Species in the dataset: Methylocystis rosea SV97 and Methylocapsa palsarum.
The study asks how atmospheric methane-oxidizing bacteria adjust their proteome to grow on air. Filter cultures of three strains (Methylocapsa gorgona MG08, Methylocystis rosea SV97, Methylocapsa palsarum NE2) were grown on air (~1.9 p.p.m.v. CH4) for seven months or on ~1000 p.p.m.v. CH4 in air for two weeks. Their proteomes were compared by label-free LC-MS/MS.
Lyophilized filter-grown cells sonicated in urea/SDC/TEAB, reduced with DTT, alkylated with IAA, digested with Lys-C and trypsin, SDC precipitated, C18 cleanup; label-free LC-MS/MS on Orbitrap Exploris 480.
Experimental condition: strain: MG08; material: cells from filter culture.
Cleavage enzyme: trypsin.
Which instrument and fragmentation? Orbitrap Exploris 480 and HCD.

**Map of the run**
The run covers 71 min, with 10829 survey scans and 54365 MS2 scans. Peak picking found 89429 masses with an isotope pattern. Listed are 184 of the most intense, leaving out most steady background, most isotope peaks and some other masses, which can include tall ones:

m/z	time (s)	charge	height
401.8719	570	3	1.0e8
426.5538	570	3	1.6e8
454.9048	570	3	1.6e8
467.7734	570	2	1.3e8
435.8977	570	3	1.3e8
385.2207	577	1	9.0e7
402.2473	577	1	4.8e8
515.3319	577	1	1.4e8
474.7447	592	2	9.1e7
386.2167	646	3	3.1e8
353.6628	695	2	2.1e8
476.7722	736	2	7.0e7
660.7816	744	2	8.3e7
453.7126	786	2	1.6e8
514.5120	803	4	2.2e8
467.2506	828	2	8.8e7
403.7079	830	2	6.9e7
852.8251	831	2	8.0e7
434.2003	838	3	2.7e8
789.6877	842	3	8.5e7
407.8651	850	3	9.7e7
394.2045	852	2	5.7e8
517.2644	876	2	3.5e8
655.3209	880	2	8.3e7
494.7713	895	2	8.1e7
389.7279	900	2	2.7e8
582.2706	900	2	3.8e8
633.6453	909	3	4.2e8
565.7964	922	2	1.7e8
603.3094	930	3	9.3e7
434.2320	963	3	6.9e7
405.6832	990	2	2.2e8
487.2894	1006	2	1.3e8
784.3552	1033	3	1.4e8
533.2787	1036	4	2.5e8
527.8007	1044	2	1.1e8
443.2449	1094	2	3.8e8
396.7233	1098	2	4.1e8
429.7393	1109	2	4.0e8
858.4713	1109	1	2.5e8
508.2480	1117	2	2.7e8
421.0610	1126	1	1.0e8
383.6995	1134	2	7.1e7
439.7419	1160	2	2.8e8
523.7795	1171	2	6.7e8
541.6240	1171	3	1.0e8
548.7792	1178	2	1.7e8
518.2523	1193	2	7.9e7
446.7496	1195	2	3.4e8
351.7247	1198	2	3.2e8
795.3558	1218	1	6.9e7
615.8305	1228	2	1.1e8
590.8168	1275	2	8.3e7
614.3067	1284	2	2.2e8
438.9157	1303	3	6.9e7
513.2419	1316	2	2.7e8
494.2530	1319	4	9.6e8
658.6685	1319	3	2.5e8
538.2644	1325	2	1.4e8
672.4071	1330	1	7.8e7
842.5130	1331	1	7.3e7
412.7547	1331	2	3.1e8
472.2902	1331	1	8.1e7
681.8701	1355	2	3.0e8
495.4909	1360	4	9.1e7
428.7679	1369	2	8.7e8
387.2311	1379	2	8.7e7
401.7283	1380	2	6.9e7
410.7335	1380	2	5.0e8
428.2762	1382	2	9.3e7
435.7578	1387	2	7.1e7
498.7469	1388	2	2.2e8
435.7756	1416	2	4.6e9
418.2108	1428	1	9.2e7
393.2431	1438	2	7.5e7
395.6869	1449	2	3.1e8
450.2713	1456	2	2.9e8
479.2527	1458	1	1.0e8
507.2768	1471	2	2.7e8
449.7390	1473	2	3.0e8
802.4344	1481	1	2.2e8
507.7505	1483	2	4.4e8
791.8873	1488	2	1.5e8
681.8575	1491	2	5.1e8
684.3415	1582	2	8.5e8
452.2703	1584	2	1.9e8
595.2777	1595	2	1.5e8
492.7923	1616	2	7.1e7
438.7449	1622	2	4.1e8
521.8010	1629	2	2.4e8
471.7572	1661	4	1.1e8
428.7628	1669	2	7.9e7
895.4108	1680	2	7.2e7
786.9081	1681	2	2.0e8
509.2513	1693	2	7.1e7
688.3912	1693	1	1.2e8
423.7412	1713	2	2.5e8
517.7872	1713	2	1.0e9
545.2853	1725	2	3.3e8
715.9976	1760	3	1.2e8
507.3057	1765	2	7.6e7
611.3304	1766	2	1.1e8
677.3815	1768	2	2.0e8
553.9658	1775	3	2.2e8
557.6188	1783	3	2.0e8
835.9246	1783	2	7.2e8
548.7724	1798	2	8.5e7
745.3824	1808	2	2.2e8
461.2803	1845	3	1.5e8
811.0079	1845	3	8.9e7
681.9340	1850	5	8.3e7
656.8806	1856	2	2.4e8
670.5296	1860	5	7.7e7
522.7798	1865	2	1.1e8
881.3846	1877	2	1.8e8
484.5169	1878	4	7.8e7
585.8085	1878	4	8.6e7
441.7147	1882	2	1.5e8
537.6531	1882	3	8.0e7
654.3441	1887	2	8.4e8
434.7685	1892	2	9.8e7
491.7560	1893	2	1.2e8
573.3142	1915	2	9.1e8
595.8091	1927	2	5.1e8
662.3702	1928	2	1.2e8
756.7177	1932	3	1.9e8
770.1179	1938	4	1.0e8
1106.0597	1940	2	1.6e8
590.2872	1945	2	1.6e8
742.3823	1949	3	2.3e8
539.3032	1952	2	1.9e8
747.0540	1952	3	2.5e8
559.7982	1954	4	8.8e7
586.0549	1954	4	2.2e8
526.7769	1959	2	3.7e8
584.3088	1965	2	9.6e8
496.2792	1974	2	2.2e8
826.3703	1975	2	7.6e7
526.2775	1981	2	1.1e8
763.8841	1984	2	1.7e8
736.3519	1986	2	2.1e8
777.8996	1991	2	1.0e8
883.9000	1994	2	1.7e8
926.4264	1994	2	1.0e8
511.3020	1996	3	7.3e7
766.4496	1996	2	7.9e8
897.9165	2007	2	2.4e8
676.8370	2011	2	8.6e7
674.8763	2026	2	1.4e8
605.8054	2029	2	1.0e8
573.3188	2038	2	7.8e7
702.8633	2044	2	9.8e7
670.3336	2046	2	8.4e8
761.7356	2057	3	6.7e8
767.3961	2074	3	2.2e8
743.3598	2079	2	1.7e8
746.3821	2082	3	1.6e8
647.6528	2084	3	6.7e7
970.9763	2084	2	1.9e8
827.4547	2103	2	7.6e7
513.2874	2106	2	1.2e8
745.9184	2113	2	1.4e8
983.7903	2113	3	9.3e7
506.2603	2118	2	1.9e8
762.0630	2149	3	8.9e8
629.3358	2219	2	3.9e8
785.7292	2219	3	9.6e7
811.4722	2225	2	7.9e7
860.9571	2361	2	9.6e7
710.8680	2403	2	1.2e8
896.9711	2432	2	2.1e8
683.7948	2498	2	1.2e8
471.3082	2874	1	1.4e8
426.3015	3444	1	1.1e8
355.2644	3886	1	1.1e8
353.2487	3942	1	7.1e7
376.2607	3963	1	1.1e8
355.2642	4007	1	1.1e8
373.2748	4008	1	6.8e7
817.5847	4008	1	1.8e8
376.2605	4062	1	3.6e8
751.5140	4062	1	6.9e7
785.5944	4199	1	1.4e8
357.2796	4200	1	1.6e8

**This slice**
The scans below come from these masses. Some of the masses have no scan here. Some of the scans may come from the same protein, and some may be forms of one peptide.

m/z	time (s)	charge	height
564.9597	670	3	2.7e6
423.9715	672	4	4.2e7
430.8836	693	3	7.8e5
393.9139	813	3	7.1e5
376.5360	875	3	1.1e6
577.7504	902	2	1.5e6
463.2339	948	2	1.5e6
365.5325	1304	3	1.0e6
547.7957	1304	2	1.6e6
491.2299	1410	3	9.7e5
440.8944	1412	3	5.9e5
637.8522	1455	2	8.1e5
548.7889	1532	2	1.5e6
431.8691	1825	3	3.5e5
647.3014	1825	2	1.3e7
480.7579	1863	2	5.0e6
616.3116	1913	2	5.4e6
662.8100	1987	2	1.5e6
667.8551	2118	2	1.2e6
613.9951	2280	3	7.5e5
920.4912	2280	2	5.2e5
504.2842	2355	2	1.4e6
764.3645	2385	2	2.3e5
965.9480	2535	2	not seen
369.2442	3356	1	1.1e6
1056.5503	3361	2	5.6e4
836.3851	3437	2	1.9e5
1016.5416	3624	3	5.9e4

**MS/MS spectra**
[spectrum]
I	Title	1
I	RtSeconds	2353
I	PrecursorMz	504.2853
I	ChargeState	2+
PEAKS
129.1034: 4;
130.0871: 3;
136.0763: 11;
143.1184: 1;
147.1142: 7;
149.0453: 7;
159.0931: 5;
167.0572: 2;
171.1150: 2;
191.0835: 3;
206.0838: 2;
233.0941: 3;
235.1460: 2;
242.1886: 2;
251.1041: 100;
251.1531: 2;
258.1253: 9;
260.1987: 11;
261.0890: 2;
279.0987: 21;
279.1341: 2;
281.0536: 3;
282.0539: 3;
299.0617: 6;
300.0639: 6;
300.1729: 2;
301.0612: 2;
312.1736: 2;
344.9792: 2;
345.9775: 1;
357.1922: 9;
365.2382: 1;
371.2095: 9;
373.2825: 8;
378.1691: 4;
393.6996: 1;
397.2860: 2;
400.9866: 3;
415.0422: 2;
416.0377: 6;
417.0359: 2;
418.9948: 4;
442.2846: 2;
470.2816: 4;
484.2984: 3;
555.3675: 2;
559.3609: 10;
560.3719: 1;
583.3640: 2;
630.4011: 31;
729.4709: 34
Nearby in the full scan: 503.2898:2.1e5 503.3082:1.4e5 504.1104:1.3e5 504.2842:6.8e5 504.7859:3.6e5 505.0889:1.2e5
Assignment: DYVAWLLK
Certainty: 0.99
Explained peaks:
mz,ion
129.1034,y1-H2O
130.0871,y1-NH3
136.0763,immonium Y
143.1184,internal VA-CO
147.1142,y1
159.0931,immonium W
171.1150,internal VA
242.1886,y2-H2O
251.1041,a2
258.1253,internal AW
260.1987,y2
261.0890,b2-H2O
279.0987,b2
300.1729,internal WL
357.1922,internal VAW
365.2382,y6++
371.2095,internal AWL
373.2825,y3
378.1691,b3
470.2816,internal VAWL
484.2984,internal AWLL
559.3609,y4
630.4011,y5
729.4709,y6

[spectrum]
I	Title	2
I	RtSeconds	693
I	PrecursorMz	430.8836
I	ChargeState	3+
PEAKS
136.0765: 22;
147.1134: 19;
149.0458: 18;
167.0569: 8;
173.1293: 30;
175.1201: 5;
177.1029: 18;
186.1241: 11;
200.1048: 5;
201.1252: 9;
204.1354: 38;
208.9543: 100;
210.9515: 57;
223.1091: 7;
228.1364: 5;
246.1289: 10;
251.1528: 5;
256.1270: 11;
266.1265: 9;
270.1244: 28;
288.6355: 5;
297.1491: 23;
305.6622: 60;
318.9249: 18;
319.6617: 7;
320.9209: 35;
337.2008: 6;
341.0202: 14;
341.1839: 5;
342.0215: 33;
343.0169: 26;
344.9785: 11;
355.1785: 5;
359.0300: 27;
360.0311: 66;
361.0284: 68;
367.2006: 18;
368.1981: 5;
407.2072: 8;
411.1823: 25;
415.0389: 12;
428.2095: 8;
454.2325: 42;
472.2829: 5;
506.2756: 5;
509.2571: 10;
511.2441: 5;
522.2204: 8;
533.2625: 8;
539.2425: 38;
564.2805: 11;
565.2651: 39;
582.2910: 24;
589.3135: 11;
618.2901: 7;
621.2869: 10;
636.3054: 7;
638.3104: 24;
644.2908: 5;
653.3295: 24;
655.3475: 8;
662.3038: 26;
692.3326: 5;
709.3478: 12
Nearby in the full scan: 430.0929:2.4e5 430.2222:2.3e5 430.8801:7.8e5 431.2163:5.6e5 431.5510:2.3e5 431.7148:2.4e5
Assignment: C(cam)IHQVAQSYGK
Certainty: 0.99
Explained peaks:
mz,ion
136.0765,immonium Y
147.1134,y1
186.1241,y2-H2O
204.1354,y2
246.1289,a2
270.1244,b4++
319.6617,b5++
355.1785,b6++
367.2006,y3
411.1823,b3
454.2325,y4
509.2571,y9++
511.2441,a4
522.2204,b4-NH3
539.2425,b4
564.2805,y5-H2O
565.2651,y5-NH3
582.2910,y5
621.2869,b5-NH3
636.3054,y6-NH3
638.3104,b5
653.3295,y6
709.3478,b6

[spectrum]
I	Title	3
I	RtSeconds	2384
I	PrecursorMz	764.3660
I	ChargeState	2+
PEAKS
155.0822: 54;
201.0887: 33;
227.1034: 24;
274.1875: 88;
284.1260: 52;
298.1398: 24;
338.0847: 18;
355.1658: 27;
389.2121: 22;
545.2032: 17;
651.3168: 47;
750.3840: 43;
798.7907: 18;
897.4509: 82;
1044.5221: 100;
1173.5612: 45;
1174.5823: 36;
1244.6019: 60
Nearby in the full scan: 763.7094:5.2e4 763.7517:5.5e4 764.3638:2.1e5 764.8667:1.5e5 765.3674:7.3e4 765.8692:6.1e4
Assignment: GPEAEFFVFDDVR
Certainty: 0.99
Explained peaks:
mz,ion
155.0822,b2
201.0887,internal EA
227.1034,internal PE
274.1875,y2
284.1260,b3
298.1398,internal PEA
355.1658,b4
389.2121,y3
651.3168,y5
750.3840,y6
897.4509,y7
1044.5221,y8
1173.5612,y9
1244.6019,y10

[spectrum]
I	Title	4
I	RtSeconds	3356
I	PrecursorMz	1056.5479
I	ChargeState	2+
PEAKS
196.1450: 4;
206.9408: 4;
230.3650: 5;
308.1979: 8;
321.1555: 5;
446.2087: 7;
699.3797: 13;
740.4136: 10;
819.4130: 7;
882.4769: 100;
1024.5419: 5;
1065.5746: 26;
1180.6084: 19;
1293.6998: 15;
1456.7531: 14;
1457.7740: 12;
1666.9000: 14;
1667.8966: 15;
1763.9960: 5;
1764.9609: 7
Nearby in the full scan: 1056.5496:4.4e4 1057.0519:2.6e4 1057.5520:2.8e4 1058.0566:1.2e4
Assignment: SGGFPPLYIDPIDFAALYR
Certainty: 0.90
Explained peaks:
mz,ion
308.1979,internal PPL
321.1555,y2-NH3
446.2087,b5
699.3797,internal PPLYID
740.4136,y6
819.4130,b8
882.4769,y15++
1065.5746,y9
1180.6084,y10
1293.6998,y11
1456.7531,y12
1666.9000,y14
1667.8966,y14 iso1

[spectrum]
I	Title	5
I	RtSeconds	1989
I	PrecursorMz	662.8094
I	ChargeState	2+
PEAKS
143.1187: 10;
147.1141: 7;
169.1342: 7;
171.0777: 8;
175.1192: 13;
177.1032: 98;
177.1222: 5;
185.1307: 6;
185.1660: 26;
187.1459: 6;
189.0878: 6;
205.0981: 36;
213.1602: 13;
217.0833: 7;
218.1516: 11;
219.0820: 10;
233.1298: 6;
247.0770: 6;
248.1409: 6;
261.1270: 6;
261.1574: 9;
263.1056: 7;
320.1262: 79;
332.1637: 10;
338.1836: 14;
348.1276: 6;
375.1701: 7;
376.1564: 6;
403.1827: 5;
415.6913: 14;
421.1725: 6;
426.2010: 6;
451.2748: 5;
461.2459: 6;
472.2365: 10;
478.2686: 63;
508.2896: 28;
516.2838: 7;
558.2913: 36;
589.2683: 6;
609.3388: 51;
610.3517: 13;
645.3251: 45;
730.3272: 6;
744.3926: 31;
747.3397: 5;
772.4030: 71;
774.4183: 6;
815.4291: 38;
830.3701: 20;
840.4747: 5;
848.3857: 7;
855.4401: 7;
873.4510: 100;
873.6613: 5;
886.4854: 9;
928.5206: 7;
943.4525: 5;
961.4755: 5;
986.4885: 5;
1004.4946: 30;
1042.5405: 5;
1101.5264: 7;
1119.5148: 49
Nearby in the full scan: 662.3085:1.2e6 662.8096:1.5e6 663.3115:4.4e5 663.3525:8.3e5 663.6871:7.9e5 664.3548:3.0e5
Assignment: GFDMTYTGIYR via the M+1 peak
Certainty: 0.99
Explained peaks:
mz,ion
175.1192,y1
177.1032,a2
205.0981,b2
219.0820,internal DM-CO
247.0770,internal DM
263.1056,internal FD
320.1262,b3
338.1836,y2
508.2896,y4
609.3388,y5
772.4030,y6
855.4401,y7-H2O
873.4510,y7
986.4885,y8-H2O
1004.4946,y8
1119.5148,y9

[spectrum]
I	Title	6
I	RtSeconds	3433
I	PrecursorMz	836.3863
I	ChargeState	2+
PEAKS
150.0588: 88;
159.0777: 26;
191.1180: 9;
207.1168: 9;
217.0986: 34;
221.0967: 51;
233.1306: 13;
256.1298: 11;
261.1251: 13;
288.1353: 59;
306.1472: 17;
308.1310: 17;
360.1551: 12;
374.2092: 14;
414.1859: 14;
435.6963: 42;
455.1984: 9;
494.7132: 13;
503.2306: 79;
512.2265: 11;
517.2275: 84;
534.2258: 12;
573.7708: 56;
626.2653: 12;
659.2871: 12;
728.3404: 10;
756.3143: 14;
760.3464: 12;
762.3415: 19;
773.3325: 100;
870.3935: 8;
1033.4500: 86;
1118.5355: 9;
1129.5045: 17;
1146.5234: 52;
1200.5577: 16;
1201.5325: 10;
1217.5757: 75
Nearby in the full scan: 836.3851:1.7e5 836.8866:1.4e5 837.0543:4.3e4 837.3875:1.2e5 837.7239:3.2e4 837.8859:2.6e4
Assignment: FPDPMANPYLAFAAM(ox)
Certainty: 0.85
Alternative assignments: PFDPMANPYLAFAAM(ox) (0.05)
Two adjacent residues could be the other way round.
Explained peaks, assuming the first:
mz,ion
308.1310,y3
360.1551,b3
374.2092,internal PYL
414.1859,internal PMAN
455.1984,y4
626.2653,internal PDPMAN
659.2871,b6
756.3143,b7-NH3
773.3325,b7
870.3935,b8
1033.4500,b9
1118.5355,a10
1129.5045,b10-NH3
1146.5234,b10
1200.5577,b11-NH3
1217.5757,b11

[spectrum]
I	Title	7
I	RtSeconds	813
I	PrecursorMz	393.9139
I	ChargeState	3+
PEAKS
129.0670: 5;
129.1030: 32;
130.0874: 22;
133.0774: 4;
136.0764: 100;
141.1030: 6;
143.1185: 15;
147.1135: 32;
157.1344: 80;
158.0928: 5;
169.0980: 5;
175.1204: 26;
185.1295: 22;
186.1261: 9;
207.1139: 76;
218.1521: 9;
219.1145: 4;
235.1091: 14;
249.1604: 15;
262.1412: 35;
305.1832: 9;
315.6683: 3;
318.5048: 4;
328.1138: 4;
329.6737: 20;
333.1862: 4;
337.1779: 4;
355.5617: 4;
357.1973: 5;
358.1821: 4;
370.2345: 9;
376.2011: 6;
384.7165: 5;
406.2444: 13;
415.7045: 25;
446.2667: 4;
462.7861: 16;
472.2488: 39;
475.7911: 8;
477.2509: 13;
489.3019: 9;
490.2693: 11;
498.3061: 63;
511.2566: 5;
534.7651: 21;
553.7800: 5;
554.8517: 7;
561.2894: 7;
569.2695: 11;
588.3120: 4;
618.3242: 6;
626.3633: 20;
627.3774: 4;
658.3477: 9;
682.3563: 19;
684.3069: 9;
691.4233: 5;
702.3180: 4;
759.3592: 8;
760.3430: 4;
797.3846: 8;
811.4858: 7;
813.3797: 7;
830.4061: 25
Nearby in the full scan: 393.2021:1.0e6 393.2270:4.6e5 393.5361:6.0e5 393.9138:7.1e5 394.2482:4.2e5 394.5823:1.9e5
Assignment: ALALK(cam)HALSAK
Certainty: 0.75
Alternative assignments: other (0.25)
Explained peaks:
mz,ion
129.1030,y1-H2O
130.0874,y1-NH3
147.1135,y1
157.1344,a2
185.1295,b2
218.1521,y2
305.1832,y3
370.2345,y10+++
406.2444,y7++
462.7861,y8++
489.3019,y5
498.3061,y9++
554.8517,y10++
626.3633,y6
691.4233,b6
811.4858,y7

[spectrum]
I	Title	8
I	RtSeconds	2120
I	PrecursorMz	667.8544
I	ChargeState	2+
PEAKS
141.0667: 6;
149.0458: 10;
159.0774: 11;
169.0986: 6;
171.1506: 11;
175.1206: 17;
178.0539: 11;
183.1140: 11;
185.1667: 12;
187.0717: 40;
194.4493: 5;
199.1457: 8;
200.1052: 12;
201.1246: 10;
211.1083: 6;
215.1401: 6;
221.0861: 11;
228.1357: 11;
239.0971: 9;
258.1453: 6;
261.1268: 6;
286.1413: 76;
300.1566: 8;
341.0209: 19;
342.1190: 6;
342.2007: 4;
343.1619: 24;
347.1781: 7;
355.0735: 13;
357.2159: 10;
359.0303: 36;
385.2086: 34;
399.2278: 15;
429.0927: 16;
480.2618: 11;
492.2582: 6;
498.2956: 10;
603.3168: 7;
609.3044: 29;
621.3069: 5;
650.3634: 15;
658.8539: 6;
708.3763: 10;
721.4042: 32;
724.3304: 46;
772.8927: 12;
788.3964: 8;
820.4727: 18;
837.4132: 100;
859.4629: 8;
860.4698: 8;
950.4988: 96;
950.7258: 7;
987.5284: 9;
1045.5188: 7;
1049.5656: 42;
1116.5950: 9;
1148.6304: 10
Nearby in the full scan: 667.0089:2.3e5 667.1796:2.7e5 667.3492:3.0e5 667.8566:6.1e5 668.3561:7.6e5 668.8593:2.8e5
Assignment: GEVVIIDEFTGR
Certainty: 0.99
Explained peaks:
mz,ion
159.0774,a2
171.1506,internal VV-CO
175.1206,y1
187.0717,b2
199.1457,internal VV
258.1453,a3
286.1413,b3
357.2159,a4
385.2086,b4
480.2618,y4
498.2956,b5
609.3044,y5
658.8539,prec-H2O++
724.3304,y6
837.4132,y7
950.4988,y8
1049.5656,y9
1148.6304,y10

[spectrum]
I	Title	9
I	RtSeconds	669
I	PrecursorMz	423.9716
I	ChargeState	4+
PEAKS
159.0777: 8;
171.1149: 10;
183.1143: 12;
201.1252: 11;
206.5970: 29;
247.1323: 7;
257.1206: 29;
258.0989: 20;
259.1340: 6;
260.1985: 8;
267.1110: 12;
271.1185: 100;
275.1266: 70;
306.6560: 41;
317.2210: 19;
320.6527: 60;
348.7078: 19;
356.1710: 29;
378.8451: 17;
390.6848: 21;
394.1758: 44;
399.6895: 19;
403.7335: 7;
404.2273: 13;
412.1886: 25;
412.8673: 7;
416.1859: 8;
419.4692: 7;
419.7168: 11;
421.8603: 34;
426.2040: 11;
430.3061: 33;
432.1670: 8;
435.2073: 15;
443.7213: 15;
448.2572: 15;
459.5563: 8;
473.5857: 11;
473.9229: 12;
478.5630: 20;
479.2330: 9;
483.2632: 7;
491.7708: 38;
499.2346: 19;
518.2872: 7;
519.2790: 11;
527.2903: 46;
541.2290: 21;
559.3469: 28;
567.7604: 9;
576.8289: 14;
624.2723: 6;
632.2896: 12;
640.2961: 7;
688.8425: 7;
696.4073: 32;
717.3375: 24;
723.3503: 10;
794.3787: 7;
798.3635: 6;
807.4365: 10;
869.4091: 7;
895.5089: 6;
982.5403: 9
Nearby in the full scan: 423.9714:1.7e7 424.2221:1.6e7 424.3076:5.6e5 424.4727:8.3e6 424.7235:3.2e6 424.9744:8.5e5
Assignment: HHHEVASAQHELGLK
Certainty: 0.99
Explained peaks:
mz,ion
159.0777,internal AS
171.1149,internal VA
206.5970,b3++
247.1323,a2
257.1206,b2-H2O
260.1985,y2
267.1110,internal HE
271.1185,b4++
275.1266,b2
317.2210,y3
320.6527,b5++
348.7078,y6++
356.1710,b6++
378.8451,b10+++
390.6848,b7-H2O++
394.1758,b3-H2O
399.6895,b7++
403.7335,y7-H2O++
404.2273,y7-NH3++
412.1886,b3
419.4692,prec-H2O++++
419.7168,prec-NH3++++
421.8603,b11+++
426.2040,b8-H2O++
430.3061,y4
435.2073,b8++
448.2572,y8++
459.5563,b12+++
473.5857,y13+++
473.9229,y13+++ iso1
478.5630,b13+++
483.2632,y9-NH3++
491.7708,y9++
499.2346,b9++
518.2872,y10-H2O++
519.2790,y14+++
527.2903,y10++
541.2290,b4
559.3469,y5
567.7604,b10++
576.8289,y11++
632.2896,b11++
640.2961,b5
688.8425,b12++
696.4073,y6
717.3375,b13++
798.3635,b7
807.4365,y7-NH3
869.4091,b8
895.5089,y8
982.5403,y9

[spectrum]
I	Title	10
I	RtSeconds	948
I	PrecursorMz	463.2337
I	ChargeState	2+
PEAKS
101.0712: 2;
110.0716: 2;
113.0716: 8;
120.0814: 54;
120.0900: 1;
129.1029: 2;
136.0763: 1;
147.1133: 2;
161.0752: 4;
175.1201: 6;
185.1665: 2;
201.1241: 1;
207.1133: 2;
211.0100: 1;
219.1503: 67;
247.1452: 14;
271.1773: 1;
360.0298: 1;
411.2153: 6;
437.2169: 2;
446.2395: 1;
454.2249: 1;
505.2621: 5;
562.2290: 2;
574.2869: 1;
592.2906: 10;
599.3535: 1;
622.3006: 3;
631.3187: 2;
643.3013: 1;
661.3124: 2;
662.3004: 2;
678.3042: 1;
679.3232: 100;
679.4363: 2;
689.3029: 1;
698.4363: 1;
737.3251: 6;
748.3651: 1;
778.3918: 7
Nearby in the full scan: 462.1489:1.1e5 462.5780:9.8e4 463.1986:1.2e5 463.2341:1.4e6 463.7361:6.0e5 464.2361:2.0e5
Assignment: FVSSGC(cam)IR
Certainty: 0.99
Explained peaks:
mz,ion
120.0814,immonium F
175.1201,y1
219.1503,a2
247.1452,b2
271.1773,y2-NH3
454.2249,prec-H2O++
505.2621,y4
592.2906,y5
661.3124,y6-H2O
662.3004,y6-NH3
679.3232,y6
778.3918,y7

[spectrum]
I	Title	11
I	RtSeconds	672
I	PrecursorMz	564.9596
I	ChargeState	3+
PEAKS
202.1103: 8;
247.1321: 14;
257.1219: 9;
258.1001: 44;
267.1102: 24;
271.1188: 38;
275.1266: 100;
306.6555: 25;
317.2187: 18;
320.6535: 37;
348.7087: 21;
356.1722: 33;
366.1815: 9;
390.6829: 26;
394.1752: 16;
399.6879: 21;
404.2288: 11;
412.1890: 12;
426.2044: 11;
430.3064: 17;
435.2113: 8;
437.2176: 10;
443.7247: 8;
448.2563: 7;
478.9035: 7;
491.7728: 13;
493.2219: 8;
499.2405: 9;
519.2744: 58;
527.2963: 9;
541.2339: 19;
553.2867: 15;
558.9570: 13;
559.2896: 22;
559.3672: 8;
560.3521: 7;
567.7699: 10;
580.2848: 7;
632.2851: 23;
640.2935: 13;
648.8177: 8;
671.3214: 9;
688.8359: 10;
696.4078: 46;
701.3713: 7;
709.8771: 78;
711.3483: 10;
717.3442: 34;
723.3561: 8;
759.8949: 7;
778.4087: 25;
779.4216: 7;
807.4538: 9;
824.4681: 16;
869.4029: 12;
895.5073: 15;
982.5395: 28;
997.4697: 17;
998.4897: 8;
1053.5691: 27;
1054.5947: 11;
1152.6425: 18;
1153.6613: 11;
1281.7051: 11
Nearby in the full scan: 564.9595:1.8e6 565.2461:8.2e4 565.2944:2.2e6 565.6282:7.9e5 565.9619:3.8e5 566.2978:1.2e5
Same neutral mass as scan 9, in a different charge state and at about the same time. The peaks in common include scan 9's y6, y6++, y8, y8++, y9, y9++, y10++ and y14+++.
Assignment: HHHEVASAQHELGLK
Certainty: 0.99
Explained peaks:
mz,ion
247.1321,a2
267.1102,internal HE
271.1188,b4++
275.1266,b2
317.2187,y3
320.6535,b5++
348.7087,y6++
356.1722,b6++
366.1815,internal HEV
390.6829,b7-H2O++
394.1752,b3-H2O
399.6879,b7++
404.2288,y7-NH3++
412.1890,b3
426.2044,b8-H2O++
430.3064,y4
435.2113,b8++
437.2176,internal HEVA
448.2563,y8++
491.7728,y9++
499.2405,b9++
519.2744,y14+++
527.2963,y10++
541.2339,b4
558.9570,prec-H2O+++
559.2896,prec-NH3+++
567.7699,b10++
632.2851,b11++
640.2935,b5
688.8359,b12++
696.4078,y6
701.3713,y13-NH3++
709.8771,y13++
711.3483,b6
717.3442,b13++
778.4087,y14++
807.4538,y7-NH3
824.4681,y7
869.4029,b8
895.5073,y8
982.5395,y9
997.4697,b9
1053.5691,y10
1152.6425,y11
1281.7051,y12

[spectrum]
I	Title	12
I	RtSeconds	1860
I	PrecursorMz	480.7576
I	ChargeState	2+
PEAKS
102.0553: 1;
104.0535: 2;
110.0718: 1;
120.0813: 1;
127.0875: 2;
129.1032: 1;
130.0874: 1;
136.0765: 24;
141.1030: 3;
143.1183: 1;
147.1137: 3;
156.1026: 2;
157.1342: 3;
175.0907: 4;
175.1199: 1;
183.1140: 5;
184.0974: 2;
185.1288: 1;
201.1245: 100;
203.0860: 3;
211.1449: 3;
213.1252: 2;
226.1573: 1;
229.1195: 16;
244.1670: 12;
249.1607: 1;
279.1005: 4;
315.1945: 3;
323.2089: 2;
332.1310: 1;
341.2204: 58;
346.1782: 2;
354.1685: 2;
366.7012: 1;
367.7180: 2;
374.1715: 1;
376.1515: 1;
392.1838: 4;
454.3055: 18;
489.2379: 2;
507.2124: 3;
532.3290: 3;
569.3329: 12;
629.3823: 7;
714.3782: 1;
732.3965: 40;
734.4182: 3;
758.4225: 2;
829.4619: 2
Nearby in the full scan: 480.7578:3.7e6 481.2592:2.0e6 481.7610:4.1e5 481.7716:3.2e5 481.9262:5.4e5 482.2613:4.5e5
Assignment: DLYDLPPK
Certainty: 0.99
Explained peaks:
mz,ion
129.1032,y1-H2O
130.0874,y1-NH3
136.0765,immonium Y
147.1137,y1
201.1245,a2
211.1449,internal LP
226.1573,y2-H2O
229.1195,b2
244.1670,y2
279.1005,internal YD
323.2089,y3-H2O
341.2204,y3
366.7012,y6++
374.1715,b3-H2O
392.1838,b3
454.3055,y4
489.2379,internal YDLP
507.2124,b4
569.3329,y5
732.3965,y6

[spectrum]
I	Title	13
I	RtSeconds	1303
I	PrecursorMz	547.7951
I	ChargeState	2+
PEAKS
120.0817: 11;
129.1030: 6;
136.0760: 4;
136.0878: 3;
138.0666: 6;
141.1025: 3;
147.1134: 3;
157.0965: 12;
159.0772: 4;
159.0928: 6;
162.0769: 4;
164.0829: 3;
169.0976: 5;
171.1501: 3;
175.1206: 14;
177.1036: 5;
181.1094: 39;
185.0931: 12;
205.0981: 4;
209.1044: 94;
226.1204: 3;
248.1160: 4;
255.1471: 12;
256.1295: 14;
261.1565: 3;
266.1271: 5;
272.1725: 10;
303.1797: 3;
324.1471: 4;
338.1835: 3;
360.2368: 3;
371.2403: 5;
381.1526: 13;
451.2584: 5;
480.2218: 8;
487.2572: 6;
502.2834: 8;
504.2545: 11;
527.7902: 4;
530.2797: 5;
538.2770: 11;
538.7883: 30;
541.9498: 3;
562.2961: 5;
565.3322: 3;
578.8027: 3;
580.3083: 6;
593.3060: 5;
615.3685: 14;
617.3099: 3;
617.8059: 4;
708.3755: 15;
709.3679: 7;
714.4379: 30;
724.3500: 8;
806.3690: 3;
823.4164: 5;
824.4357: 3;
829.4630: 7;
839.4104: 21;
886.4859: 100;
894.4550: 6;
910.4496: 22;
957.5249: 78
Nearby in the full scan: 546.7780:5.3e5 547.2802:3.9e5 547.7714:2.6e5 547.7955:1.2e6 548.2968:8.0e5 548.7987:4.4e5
Assignment: HAGDVMLVPR
Certainty: 0.95
Explained peaks:
mz,ion
175.1206,y1
181.1094,a2
209.1044,b2
248.1160,b3-H2O
255.1471,y2-NH3
266.1271,b3
272.1725,y2
371.2403,y3
381.1526,b4
480.2218,b5
538.7883,prec-H2O++
615.3685,y5
714.4379,y6
724.3500,b7
823.4164,b8
829.4630,y7
886.4859,y8
957.5249,y9

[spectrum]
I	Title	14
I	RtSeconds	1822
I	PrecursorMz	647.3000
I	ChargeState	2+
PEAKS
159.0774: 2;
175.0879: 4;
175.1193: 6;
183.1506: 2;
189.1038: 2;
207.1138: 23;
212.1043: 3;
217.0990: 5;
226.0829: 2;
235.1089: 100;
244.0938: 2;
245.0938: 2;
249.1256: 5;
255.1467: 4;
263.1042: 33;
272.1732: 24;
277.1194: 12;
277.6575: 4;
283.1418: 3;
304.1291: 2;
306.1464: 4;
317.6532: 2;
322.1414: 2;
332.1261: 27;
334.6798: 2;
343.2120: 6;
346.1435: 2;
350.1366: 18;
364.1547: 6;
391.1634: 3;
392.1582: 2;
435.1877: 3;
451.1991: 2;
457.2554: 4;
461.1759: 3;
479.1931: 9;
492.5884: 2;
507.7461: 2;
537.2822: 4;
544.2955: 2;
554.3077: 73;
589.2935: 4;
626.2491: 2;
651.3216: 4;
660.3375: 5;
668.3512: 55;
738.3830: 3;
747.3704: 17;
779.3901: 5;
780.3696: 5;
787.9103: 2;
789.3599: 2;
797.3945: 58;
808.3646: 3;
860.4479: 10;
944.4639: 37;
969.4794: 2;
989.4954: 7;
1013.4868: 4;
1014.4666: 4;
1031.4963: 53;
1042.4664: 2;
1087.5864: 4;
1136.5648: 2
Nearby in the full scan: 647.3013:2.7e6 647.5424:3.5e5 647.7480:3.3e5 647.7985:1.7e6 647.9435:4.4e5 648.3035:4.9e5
Assignment: DFSFENPNAPR
Certainty: 0.99
Explained peaks:
mz,ion
175.1193,y1
212.1043,internal NP
226.0829,internal EN-H2O
235.1089,a2
244.0938,internal EN
245.0938,b2-H2O
249.1256,internal FE-CO
255.1467,y2-NH3
263.1042,b2
272.1732,y2
277.1194,internal FE
277.6575,y5++
283.1418,internal PNA
322.1414,a3
332.1261,b3-H2O
334.6798,y6++
343.2120,y3
346.1435,internal SFE-H2O
350.1366,b3
364.1547,internal SFE
391.1634,internal FEN
457.2554,y4
479.1931,b4-H2O
537.2822,y5-NH3
554.3077,y5
626.2491,b5
651.3216,y6-NH3
668.3512,y6
779.3901,y7-H2O
780.3696,y7-NH3
797.3945,y7
944.4639,y8
1013.4868,y9-H2O
1014.4666,y9-NH3
1031.4963,y9

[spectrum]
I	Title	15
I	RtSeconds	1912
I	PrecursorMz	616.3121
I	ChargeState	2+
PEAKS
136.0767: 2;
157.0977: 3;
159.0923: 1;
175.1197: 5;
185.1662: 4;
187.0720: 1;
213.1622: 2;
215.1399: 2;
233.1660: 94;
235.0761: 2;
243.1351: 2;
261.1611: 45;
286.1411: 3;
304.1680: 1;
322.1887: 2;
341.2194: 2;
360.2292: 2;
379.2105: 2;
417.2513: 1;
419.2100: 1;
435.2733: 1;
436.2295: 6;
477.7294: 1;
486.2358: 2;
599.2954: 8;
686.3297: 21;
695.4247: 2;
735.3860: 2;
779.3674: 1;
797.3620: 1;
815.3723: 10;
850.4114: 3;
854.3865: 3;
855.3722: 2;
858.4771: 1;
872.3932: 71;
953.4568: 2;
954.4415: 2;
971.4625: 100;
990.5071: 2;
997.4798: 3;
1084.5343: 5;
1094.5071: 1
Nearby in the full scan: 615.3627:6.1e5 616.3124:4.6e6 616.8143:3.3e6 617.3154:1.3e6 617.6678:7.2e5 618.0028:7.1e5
Assignment: FIVGESYGGFR
Certainty: 0.99
Explained peaks:
mz,ion
136.0767,immonium Y
157.0977,internal VG
175.1197,y1
185.1662,internal IV-CO
187.0720,internal GE
213.1622,internal IV
233.1660,a2
261.1611,b2
286.1411,internal VGE
322.1887,y2
360.2292,b3
379.2105,y3
417.2513,b4
419.2100,y4-NH3
436.2295,y4
486.2358,y9++
599.2954,y5
686.3297,y6
797.3620,y7-H2O
815.3723,y7
854.3865,y8-H2O
855.3722,y8-NH3
872.3932,y8
953.4568,y9-H2O
954.4415,y9-NH3
971.4625,y9

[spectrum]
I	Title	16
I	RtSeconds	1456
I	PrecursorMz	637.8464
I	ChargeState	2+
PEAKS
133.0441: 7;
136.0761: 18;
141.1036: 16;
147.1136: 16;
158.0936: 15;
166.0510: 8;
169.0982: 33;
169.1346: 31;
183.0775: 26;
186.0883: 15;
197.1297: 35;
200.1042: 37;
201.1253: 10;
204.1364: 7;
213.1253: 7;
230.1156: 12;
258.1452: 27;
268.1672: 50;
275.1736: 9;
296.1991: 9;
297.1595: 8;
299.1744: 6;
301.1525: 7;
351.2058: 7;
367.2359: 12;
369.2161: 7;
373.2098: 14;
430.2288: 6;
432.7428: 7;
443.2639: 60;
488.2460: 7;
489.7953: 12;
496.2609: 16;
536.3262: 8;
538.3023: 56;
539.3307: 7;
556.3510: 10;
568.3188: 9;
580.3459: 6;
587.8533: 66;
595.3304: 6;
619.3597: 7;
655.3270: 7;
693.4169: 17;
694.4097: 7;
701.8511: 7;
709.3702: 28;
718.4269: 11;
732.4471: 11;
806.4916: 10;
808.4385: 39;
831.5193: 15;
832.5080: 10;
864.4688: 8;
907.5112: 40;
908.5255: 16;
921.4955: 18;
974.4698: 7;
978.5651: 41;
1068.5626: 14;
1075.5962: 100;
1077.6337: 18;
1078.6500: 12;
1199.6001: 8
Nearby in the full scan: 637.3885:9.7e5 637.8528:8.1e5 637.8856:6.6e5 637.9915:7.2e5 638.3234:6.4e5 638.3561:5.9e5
Assignment: AQPAVVNVYASR
Certainty: 0.99
Explained peaks:
mz,ion
136.0761,immonium Y
158.0936,y1-NH3
183.0775,b2-NH3
200.1042,b2
268.1672,internal PAV
297.1595,b3
367.2359,internal PAVV
496.2609,y4
538.3023,y10++
595.3304,y5
709.3702,y6
808.4385,y7
907.5112,y8
978.5651,y9
1075.5962,y10

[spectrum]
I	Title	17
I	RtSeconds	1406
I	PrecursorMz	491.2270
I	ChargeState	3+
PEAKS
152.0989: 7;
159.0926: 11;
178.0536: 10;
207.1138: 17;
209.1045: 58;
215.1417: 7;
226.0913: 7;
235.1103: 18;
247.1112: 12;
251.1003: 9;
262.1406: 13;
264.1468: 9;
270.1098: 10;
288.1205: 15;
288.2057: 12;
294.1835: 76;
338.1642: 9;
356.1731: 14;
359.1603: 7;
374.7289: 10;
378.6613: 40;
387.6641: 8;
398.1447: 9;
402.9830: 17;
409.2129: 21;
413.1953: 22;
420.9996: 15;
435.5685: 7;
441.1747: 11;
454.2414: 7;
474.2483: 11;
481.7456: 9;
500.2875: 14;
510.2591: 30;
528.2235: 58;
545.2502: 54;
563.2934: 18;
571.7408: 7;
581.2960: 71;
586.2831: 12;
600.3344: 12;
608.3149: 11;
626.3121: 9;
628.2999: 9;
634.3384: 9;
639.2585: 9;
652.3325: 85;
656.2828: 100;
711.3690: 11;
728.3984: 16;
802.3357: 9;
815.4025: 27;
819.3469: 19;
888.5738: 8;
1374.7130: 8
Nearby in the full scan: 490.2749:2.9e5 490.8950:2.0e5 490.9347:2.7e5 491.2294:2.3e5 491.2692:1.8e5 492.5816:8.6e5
Assignment: HAFGDQYAATDFK via the M+1 peak
Certainty: 0.90
Explained peaks:
mz,ion
207.1138,internal YA-CO
209.1045,b2
235.1103,internal YA
270.1098,internal ATD-H2O
288.1205,internal ATD
294.1835,y2
338.1642,b3-H2O
356.1731,b3
359.1603,internal AATD
409.2129,y3
413.1953,b4
510.2591,y4
528.2235,b5
581.2960,y5
639.2585,b6-NH3
652.3325,y6
656.2828,b6
815.4025,y7
819.3469,b7

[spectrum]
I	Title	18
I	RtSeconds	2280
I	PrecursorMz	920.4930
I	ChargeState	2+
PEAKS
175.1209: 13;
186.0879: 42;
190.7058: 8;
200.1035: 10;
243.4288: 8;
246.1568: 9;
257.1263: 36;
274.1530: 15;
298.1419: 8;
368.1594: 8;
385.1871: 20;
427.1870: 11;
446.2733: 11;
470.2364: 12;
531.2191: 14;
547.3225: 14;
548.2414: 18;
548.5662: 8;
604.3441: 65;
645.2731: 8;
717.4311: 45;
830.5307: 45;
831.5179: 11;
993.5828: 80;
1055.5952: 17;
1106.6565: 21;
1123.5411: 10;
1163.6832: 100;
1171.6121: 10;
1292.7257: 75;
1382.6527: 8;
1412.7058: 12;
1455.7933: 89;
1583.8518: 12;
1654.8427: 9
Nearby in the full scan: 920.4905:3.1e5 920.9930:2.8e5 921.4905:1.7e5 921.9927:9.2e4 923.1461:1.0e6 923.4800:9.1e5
Assignment: ANAQYEGLYLLGTSIAR
Certainty: 0.99
Explained peaks:
mz,ion
175.1209,y1
186.0879,b2
200.1035,internal AQ
246.1568,y2
257.1263,b3
368.1594,b4-NH3
385.1871,b4
446.2733,y4
531.2191,b5-NH3
547.3225,y5
548.2414,b5
604.3441,y6
717.4311,y7
993.5828,y9
1106.6565,y10
1123.5411,b10
1163.6832,y11
1292.7257,y12
1455.7933,y13
1583.8518,y14

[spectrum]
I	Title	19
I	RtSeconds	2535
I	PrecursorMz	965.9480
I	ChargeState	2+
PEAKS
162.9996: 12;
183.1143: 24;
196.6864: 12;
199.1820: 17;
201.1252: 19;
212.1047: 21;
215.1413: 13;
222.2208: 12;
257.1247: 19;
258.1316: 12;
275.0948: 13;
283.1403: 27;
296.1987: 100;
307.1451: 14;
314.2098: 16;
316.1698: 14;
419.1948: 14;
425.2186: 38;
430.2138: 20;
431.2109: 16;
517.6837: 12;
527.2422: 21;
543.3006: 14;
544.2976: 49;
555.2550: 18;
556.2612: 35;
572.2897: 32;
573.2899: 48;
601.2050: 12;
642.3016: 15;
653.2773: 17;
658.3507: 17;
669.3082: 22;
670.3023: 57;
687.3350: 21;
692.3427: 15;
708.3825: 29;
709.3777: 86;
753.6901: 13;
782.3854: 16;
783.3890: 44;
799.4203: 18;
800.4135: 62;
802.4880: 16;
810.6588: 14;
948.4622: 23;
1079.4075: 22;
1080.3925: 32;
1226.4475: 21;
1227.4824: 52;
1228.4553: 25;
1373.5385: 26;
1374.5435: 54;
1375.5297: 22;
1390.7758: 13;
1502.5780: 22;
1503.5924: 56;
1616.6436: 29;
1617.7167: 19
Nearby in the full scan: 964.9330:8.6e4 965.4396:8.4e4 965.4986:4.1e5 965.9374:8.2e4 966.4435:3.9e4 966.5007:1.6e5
Assignment: VTLIEFFDYNC(cam)GYC(cam)K via the M+2 peak
Certainty: 0.90
Explained peaks:
mz,ion
183.1143,b2-H2O
201.1252,b2
296.1987,b3-H2O
307.1451,y2
314.2098,b3
1079.4075,y8
1373.5385,y10
1374.5435,y10 iso1
1502.5780,y11
1503.5924,y11 iso1

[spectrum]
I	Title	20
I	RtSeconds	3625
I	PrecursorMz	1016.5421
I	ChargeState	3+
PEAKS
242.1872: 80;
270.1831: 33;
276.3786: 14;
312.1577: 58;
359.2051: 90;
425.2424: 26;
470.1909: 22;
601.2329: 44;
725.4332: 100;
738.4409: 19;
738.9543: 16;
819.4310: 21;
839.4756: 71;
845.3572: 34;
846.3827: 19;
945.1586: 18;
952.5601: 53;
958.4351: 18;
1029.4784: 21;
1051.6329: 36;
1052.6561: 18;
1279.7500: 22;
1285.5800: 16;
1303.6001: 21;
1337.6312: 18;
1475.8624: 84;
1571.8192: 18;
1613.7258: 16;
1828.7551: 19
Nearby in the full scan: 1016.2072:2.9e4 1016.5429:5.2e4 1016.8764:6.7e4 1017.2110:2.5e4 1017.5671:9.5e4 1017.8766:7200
Assignment: IVPQEDMPFLEDGTPVDIVLNPLGVPSR
Certainty: 0.90
Explained peaks:
mz,ion
270.1831,internal LGV
312.1577,internal PVD
359.2051,y3
425.2424,internal PVDI
470.1909,internal PQED
601.2329,internal PQEDM
725.4332,y7
738.4409,y14++
839.4756,y8
952.5601,y9
1051.6329,y10
1279.7500,y12
1475.8624,y14

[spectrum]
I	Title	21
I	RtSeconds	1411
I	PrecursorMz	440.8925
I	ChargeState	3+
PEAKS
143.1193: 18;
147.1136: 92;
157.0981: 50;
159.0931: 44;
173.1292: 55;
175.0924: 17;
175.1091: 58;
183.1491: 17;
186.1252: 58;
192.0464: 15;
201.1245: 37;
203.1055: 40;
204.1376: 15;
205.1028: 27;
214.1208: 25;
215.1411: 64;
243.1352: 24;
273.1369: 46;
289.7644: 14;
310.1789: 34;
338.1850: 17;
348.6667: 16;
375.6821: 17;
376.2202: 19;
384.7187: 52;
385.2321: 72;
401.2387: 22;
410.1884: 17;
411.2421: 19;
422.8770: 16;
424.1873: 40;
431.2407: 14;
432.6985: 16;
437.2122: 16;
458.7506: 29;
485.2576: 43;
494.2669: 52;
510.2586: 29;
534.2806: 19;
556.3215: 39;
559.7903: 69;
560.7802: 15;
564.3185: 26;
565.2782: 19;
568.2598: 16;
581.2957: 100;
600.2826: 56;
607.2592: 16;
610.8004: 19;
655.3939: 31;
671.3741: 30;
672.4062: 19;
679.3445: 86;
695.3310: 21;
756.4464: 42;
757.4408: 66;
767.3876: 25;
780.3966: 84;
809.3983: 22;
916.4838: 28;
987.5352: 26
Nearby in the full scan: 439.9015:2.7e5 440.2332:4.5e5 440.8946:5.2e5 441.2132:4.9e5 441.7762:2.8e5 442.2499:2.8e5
Assignment: TTMADHLQIYK
Certainty: 0.99
Explained peaks:
mz,ion
147.1136,y1
175.1091,a2
203.1055,b2
310.1789,y2
401.2387,y6++
458.7506,y7++
485.2576,y8-H2O++
494.2669,y8++
559.7903,y9++
916.4838,y7
987.5352,y8

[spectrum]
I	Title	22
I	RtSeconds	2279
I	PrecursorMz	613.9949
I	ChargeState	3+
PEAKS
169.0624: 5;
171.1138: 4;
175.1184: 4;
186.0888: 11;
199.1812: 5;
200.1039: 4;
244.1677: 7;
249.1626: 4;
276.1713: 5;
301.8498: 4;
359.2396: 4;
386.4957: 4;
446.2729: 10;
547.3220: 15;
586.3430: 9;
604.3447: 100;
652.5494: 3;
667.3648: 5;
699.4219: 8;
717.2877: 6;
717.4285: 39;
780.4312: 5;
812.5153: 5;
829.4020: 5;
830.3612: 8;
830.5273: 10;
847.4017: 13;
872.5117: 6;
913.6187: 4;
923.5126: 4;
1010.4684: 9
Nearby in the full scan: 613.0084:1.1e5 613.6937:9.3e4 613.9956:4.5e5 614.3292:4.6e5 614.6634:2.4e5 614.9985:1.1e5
The same neutral mass as scan 18, at another charge and at about the same time. Recurring here: that scan's b2, y1, y4, y5, y6 and y7.
Assignment: ANAQYEGLYLLGTSIAR
Certainty: 0.99
Explained peaks:
mz,ion
169.0624,b2-NH3
171.1138,internal GL
175.1184,y1
186.0888,b2
200.1039,internal AQ
359.2396,y3
446.2729,y4
547.3220,y5
604.3447,y6
699.4219,y7-H2O
717.2877,b7-NH3
717.4285,y7
830.3612,b8-NH3
847.4017,b8
1010.4684,b9

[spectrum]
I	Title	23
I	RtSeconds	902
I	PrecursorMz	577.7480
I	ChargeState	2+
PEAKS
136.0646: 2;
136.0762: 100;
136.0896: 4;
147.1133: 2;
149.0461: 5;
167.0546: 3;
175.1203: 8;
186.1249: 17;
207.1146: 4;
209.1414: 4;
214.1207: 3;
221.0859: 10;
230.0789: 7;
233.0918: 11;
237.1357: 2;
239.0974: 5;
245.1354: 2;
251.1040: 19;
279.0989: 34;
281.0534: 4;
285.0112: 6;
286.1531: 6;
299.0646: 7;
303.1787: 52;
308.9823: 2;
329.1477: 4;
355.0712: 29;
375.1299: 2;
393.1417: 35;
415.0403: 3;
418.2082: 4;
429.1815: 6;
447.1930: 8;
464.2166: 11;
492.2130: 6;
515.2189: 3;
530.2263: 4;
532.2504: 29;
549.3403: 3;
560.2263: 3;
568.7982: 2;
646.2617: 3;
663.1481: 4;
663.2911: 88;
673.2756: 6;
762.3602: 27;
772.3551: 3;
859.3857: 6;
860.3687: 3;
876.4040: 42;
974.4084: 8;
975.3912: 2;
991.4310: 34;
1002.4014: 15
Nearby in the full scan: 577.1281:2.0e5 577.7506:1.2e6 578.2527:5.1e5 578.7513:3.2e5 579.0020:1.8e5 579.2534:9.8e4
Assignment: YDNVMNDQR
Certainty: 0.90
Explained peaks:
mz,ion
136.0762,immonium Y
175.1203,y1
186.1249,internal NV-CO
214.1207,internal NV
230.0789,internal DN
251.1040,a2
279.0989,b2
286.1531,y2-NH3
303.1787,y2
329.1477,internal DNV
375.1299,b3-H2O
393.1417,b3
418.2082,y3
464.2166,a4
492.2130,b4
515.2189,y4-NH3
532.2504,y4
646.2617,y5-NH3
663.2911,y5
762.3602,y6
876.4040,y7
974.4084,y8-NH3
991.4310,y8

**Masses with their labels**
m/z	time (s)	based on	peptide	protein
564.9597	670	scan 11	HHHEVASAQHELGLK	Glutamine synthetase (A0A1I3WYH2)
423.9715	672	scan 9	HHHEVASAQHELGLK	Glutamine synthetase (A0A1I3WYH2)
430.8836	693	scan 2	C(cam)IHQVAQSYGK	Glutamine synthetase (A0A1I3WYH2)
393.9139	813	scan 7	ALALK(cam)HALSAK (uncertain)	rplD, if the peptide is right
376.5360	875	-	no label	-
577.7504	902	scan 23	YDNVMNDQR	secA
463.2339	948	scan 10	FVSSGC(cam)IR	Putative peptidoglycan binding domain-containing protein (A0A1I3W6P5)
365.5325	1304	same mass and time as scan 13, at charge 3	HAGDVMLVPR	rpoB
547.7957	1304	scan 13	HAGDVMLVPR	rpoB
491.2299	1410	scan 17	HAFGDQYAATDFK via the M+1 peak	Isocitrate dehydrogenase [NADP] (A0A1I4C6G5)
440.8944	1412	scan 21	TTMADHLQIYK	Glutamine synthetase (A0A1I3WYH2)
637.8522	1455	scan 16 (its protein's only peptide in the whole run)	AQPAVVNVYASR	Do/DeqQ family serine protease (A0A1I3WAZ3) (rests on one peptide)
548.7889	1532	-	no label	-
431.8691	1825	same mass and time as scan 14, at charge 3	DFSFENPNAPR	secB
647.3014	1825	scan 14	DFSFENPNAPR	secB
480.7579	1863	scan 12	DLYDLPPK	Glutamine synthetase (A0A1I3WYH2)
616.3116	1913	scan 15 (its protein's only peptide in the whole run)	FIVGESYGGFR	Carboxypeptidase C (Cathepsin A) (A0A1I3XYX1) (rests on one peptide)
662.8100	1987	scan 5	GFDMTYTGIYR via the M+1 peak	Iron complex outermembrane recepter protein (A0A1I3W7A3)
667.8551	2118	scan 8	GEVVIIDEFTGR	secA
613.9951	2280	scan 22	ANAQYEGLYLLGTSIAR	argG
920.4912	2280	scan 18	ANAQYEGLYLLGTSIAR	argG
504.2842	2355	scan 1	DYVAWLLK	Putative peptidoglycan binding domain-containing protein (A0A1I3W6P5)
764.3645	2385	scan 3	GPEAEFFVFDDVR	Glutamine synthetase (A0A1I3WYH2)
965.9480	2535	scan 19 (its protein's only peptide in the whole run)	VTLIEFFDYNC(cam)GYC(cam)K via the M+2 peak	Protein-disulfide isomerase (A0A1I3ZSW8) (rests on one peptide)
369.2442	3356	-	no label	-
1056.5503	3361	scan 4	SGGFPPLYIDPIDFAALYR	secB
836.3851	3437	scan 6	FPDPMANPYLAFAAM(ox)	Glutamine synthetase (A0A1I3WYH2)
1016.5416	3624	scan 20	IVPQEDMPFLEDGTPVDIVLNPLGVPSR	rpoB

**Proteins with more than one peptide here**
- Scans 1 and 10: 2 peptides of Putative peptidoglycan binding domain-containing protein (SAMN05444581_101367, A0A1I3W6P5). These scans cover residues 349-356 and 362-369 of its 461 residues.
- Scans 2, 3, 6, 9, 11, 12 and 21: 6 peptides of Glutamine synthetase (SAMN05444581_102241, A0A1I3WYH2). These scans cover residues 129-141, 211-225, 230-240, 242-252, 361-375 and 396-403 of its 469 residues.
- Scans 4 and 14: 2 peptides of Protein-export protein SecB (secB, A0A1I3W1Q3). These scans cover residues 27-37 and 128-146 of its 163 residues.
- Scans 8 and 23: 2 peptides of Protein translocase subunit SecA (secA, A0A1I4A371). These scans cover residues 318-329 and 666-674 of its 941 residues.
- Scans 13 and 20: 2 peptides of DNA-directed RNA polymerase subunit beta (rpoB, A0ABX6EIZ4, Methylocystis rosea). These scans cover residues 650-659 and 1103-1130 of its 1378 residues.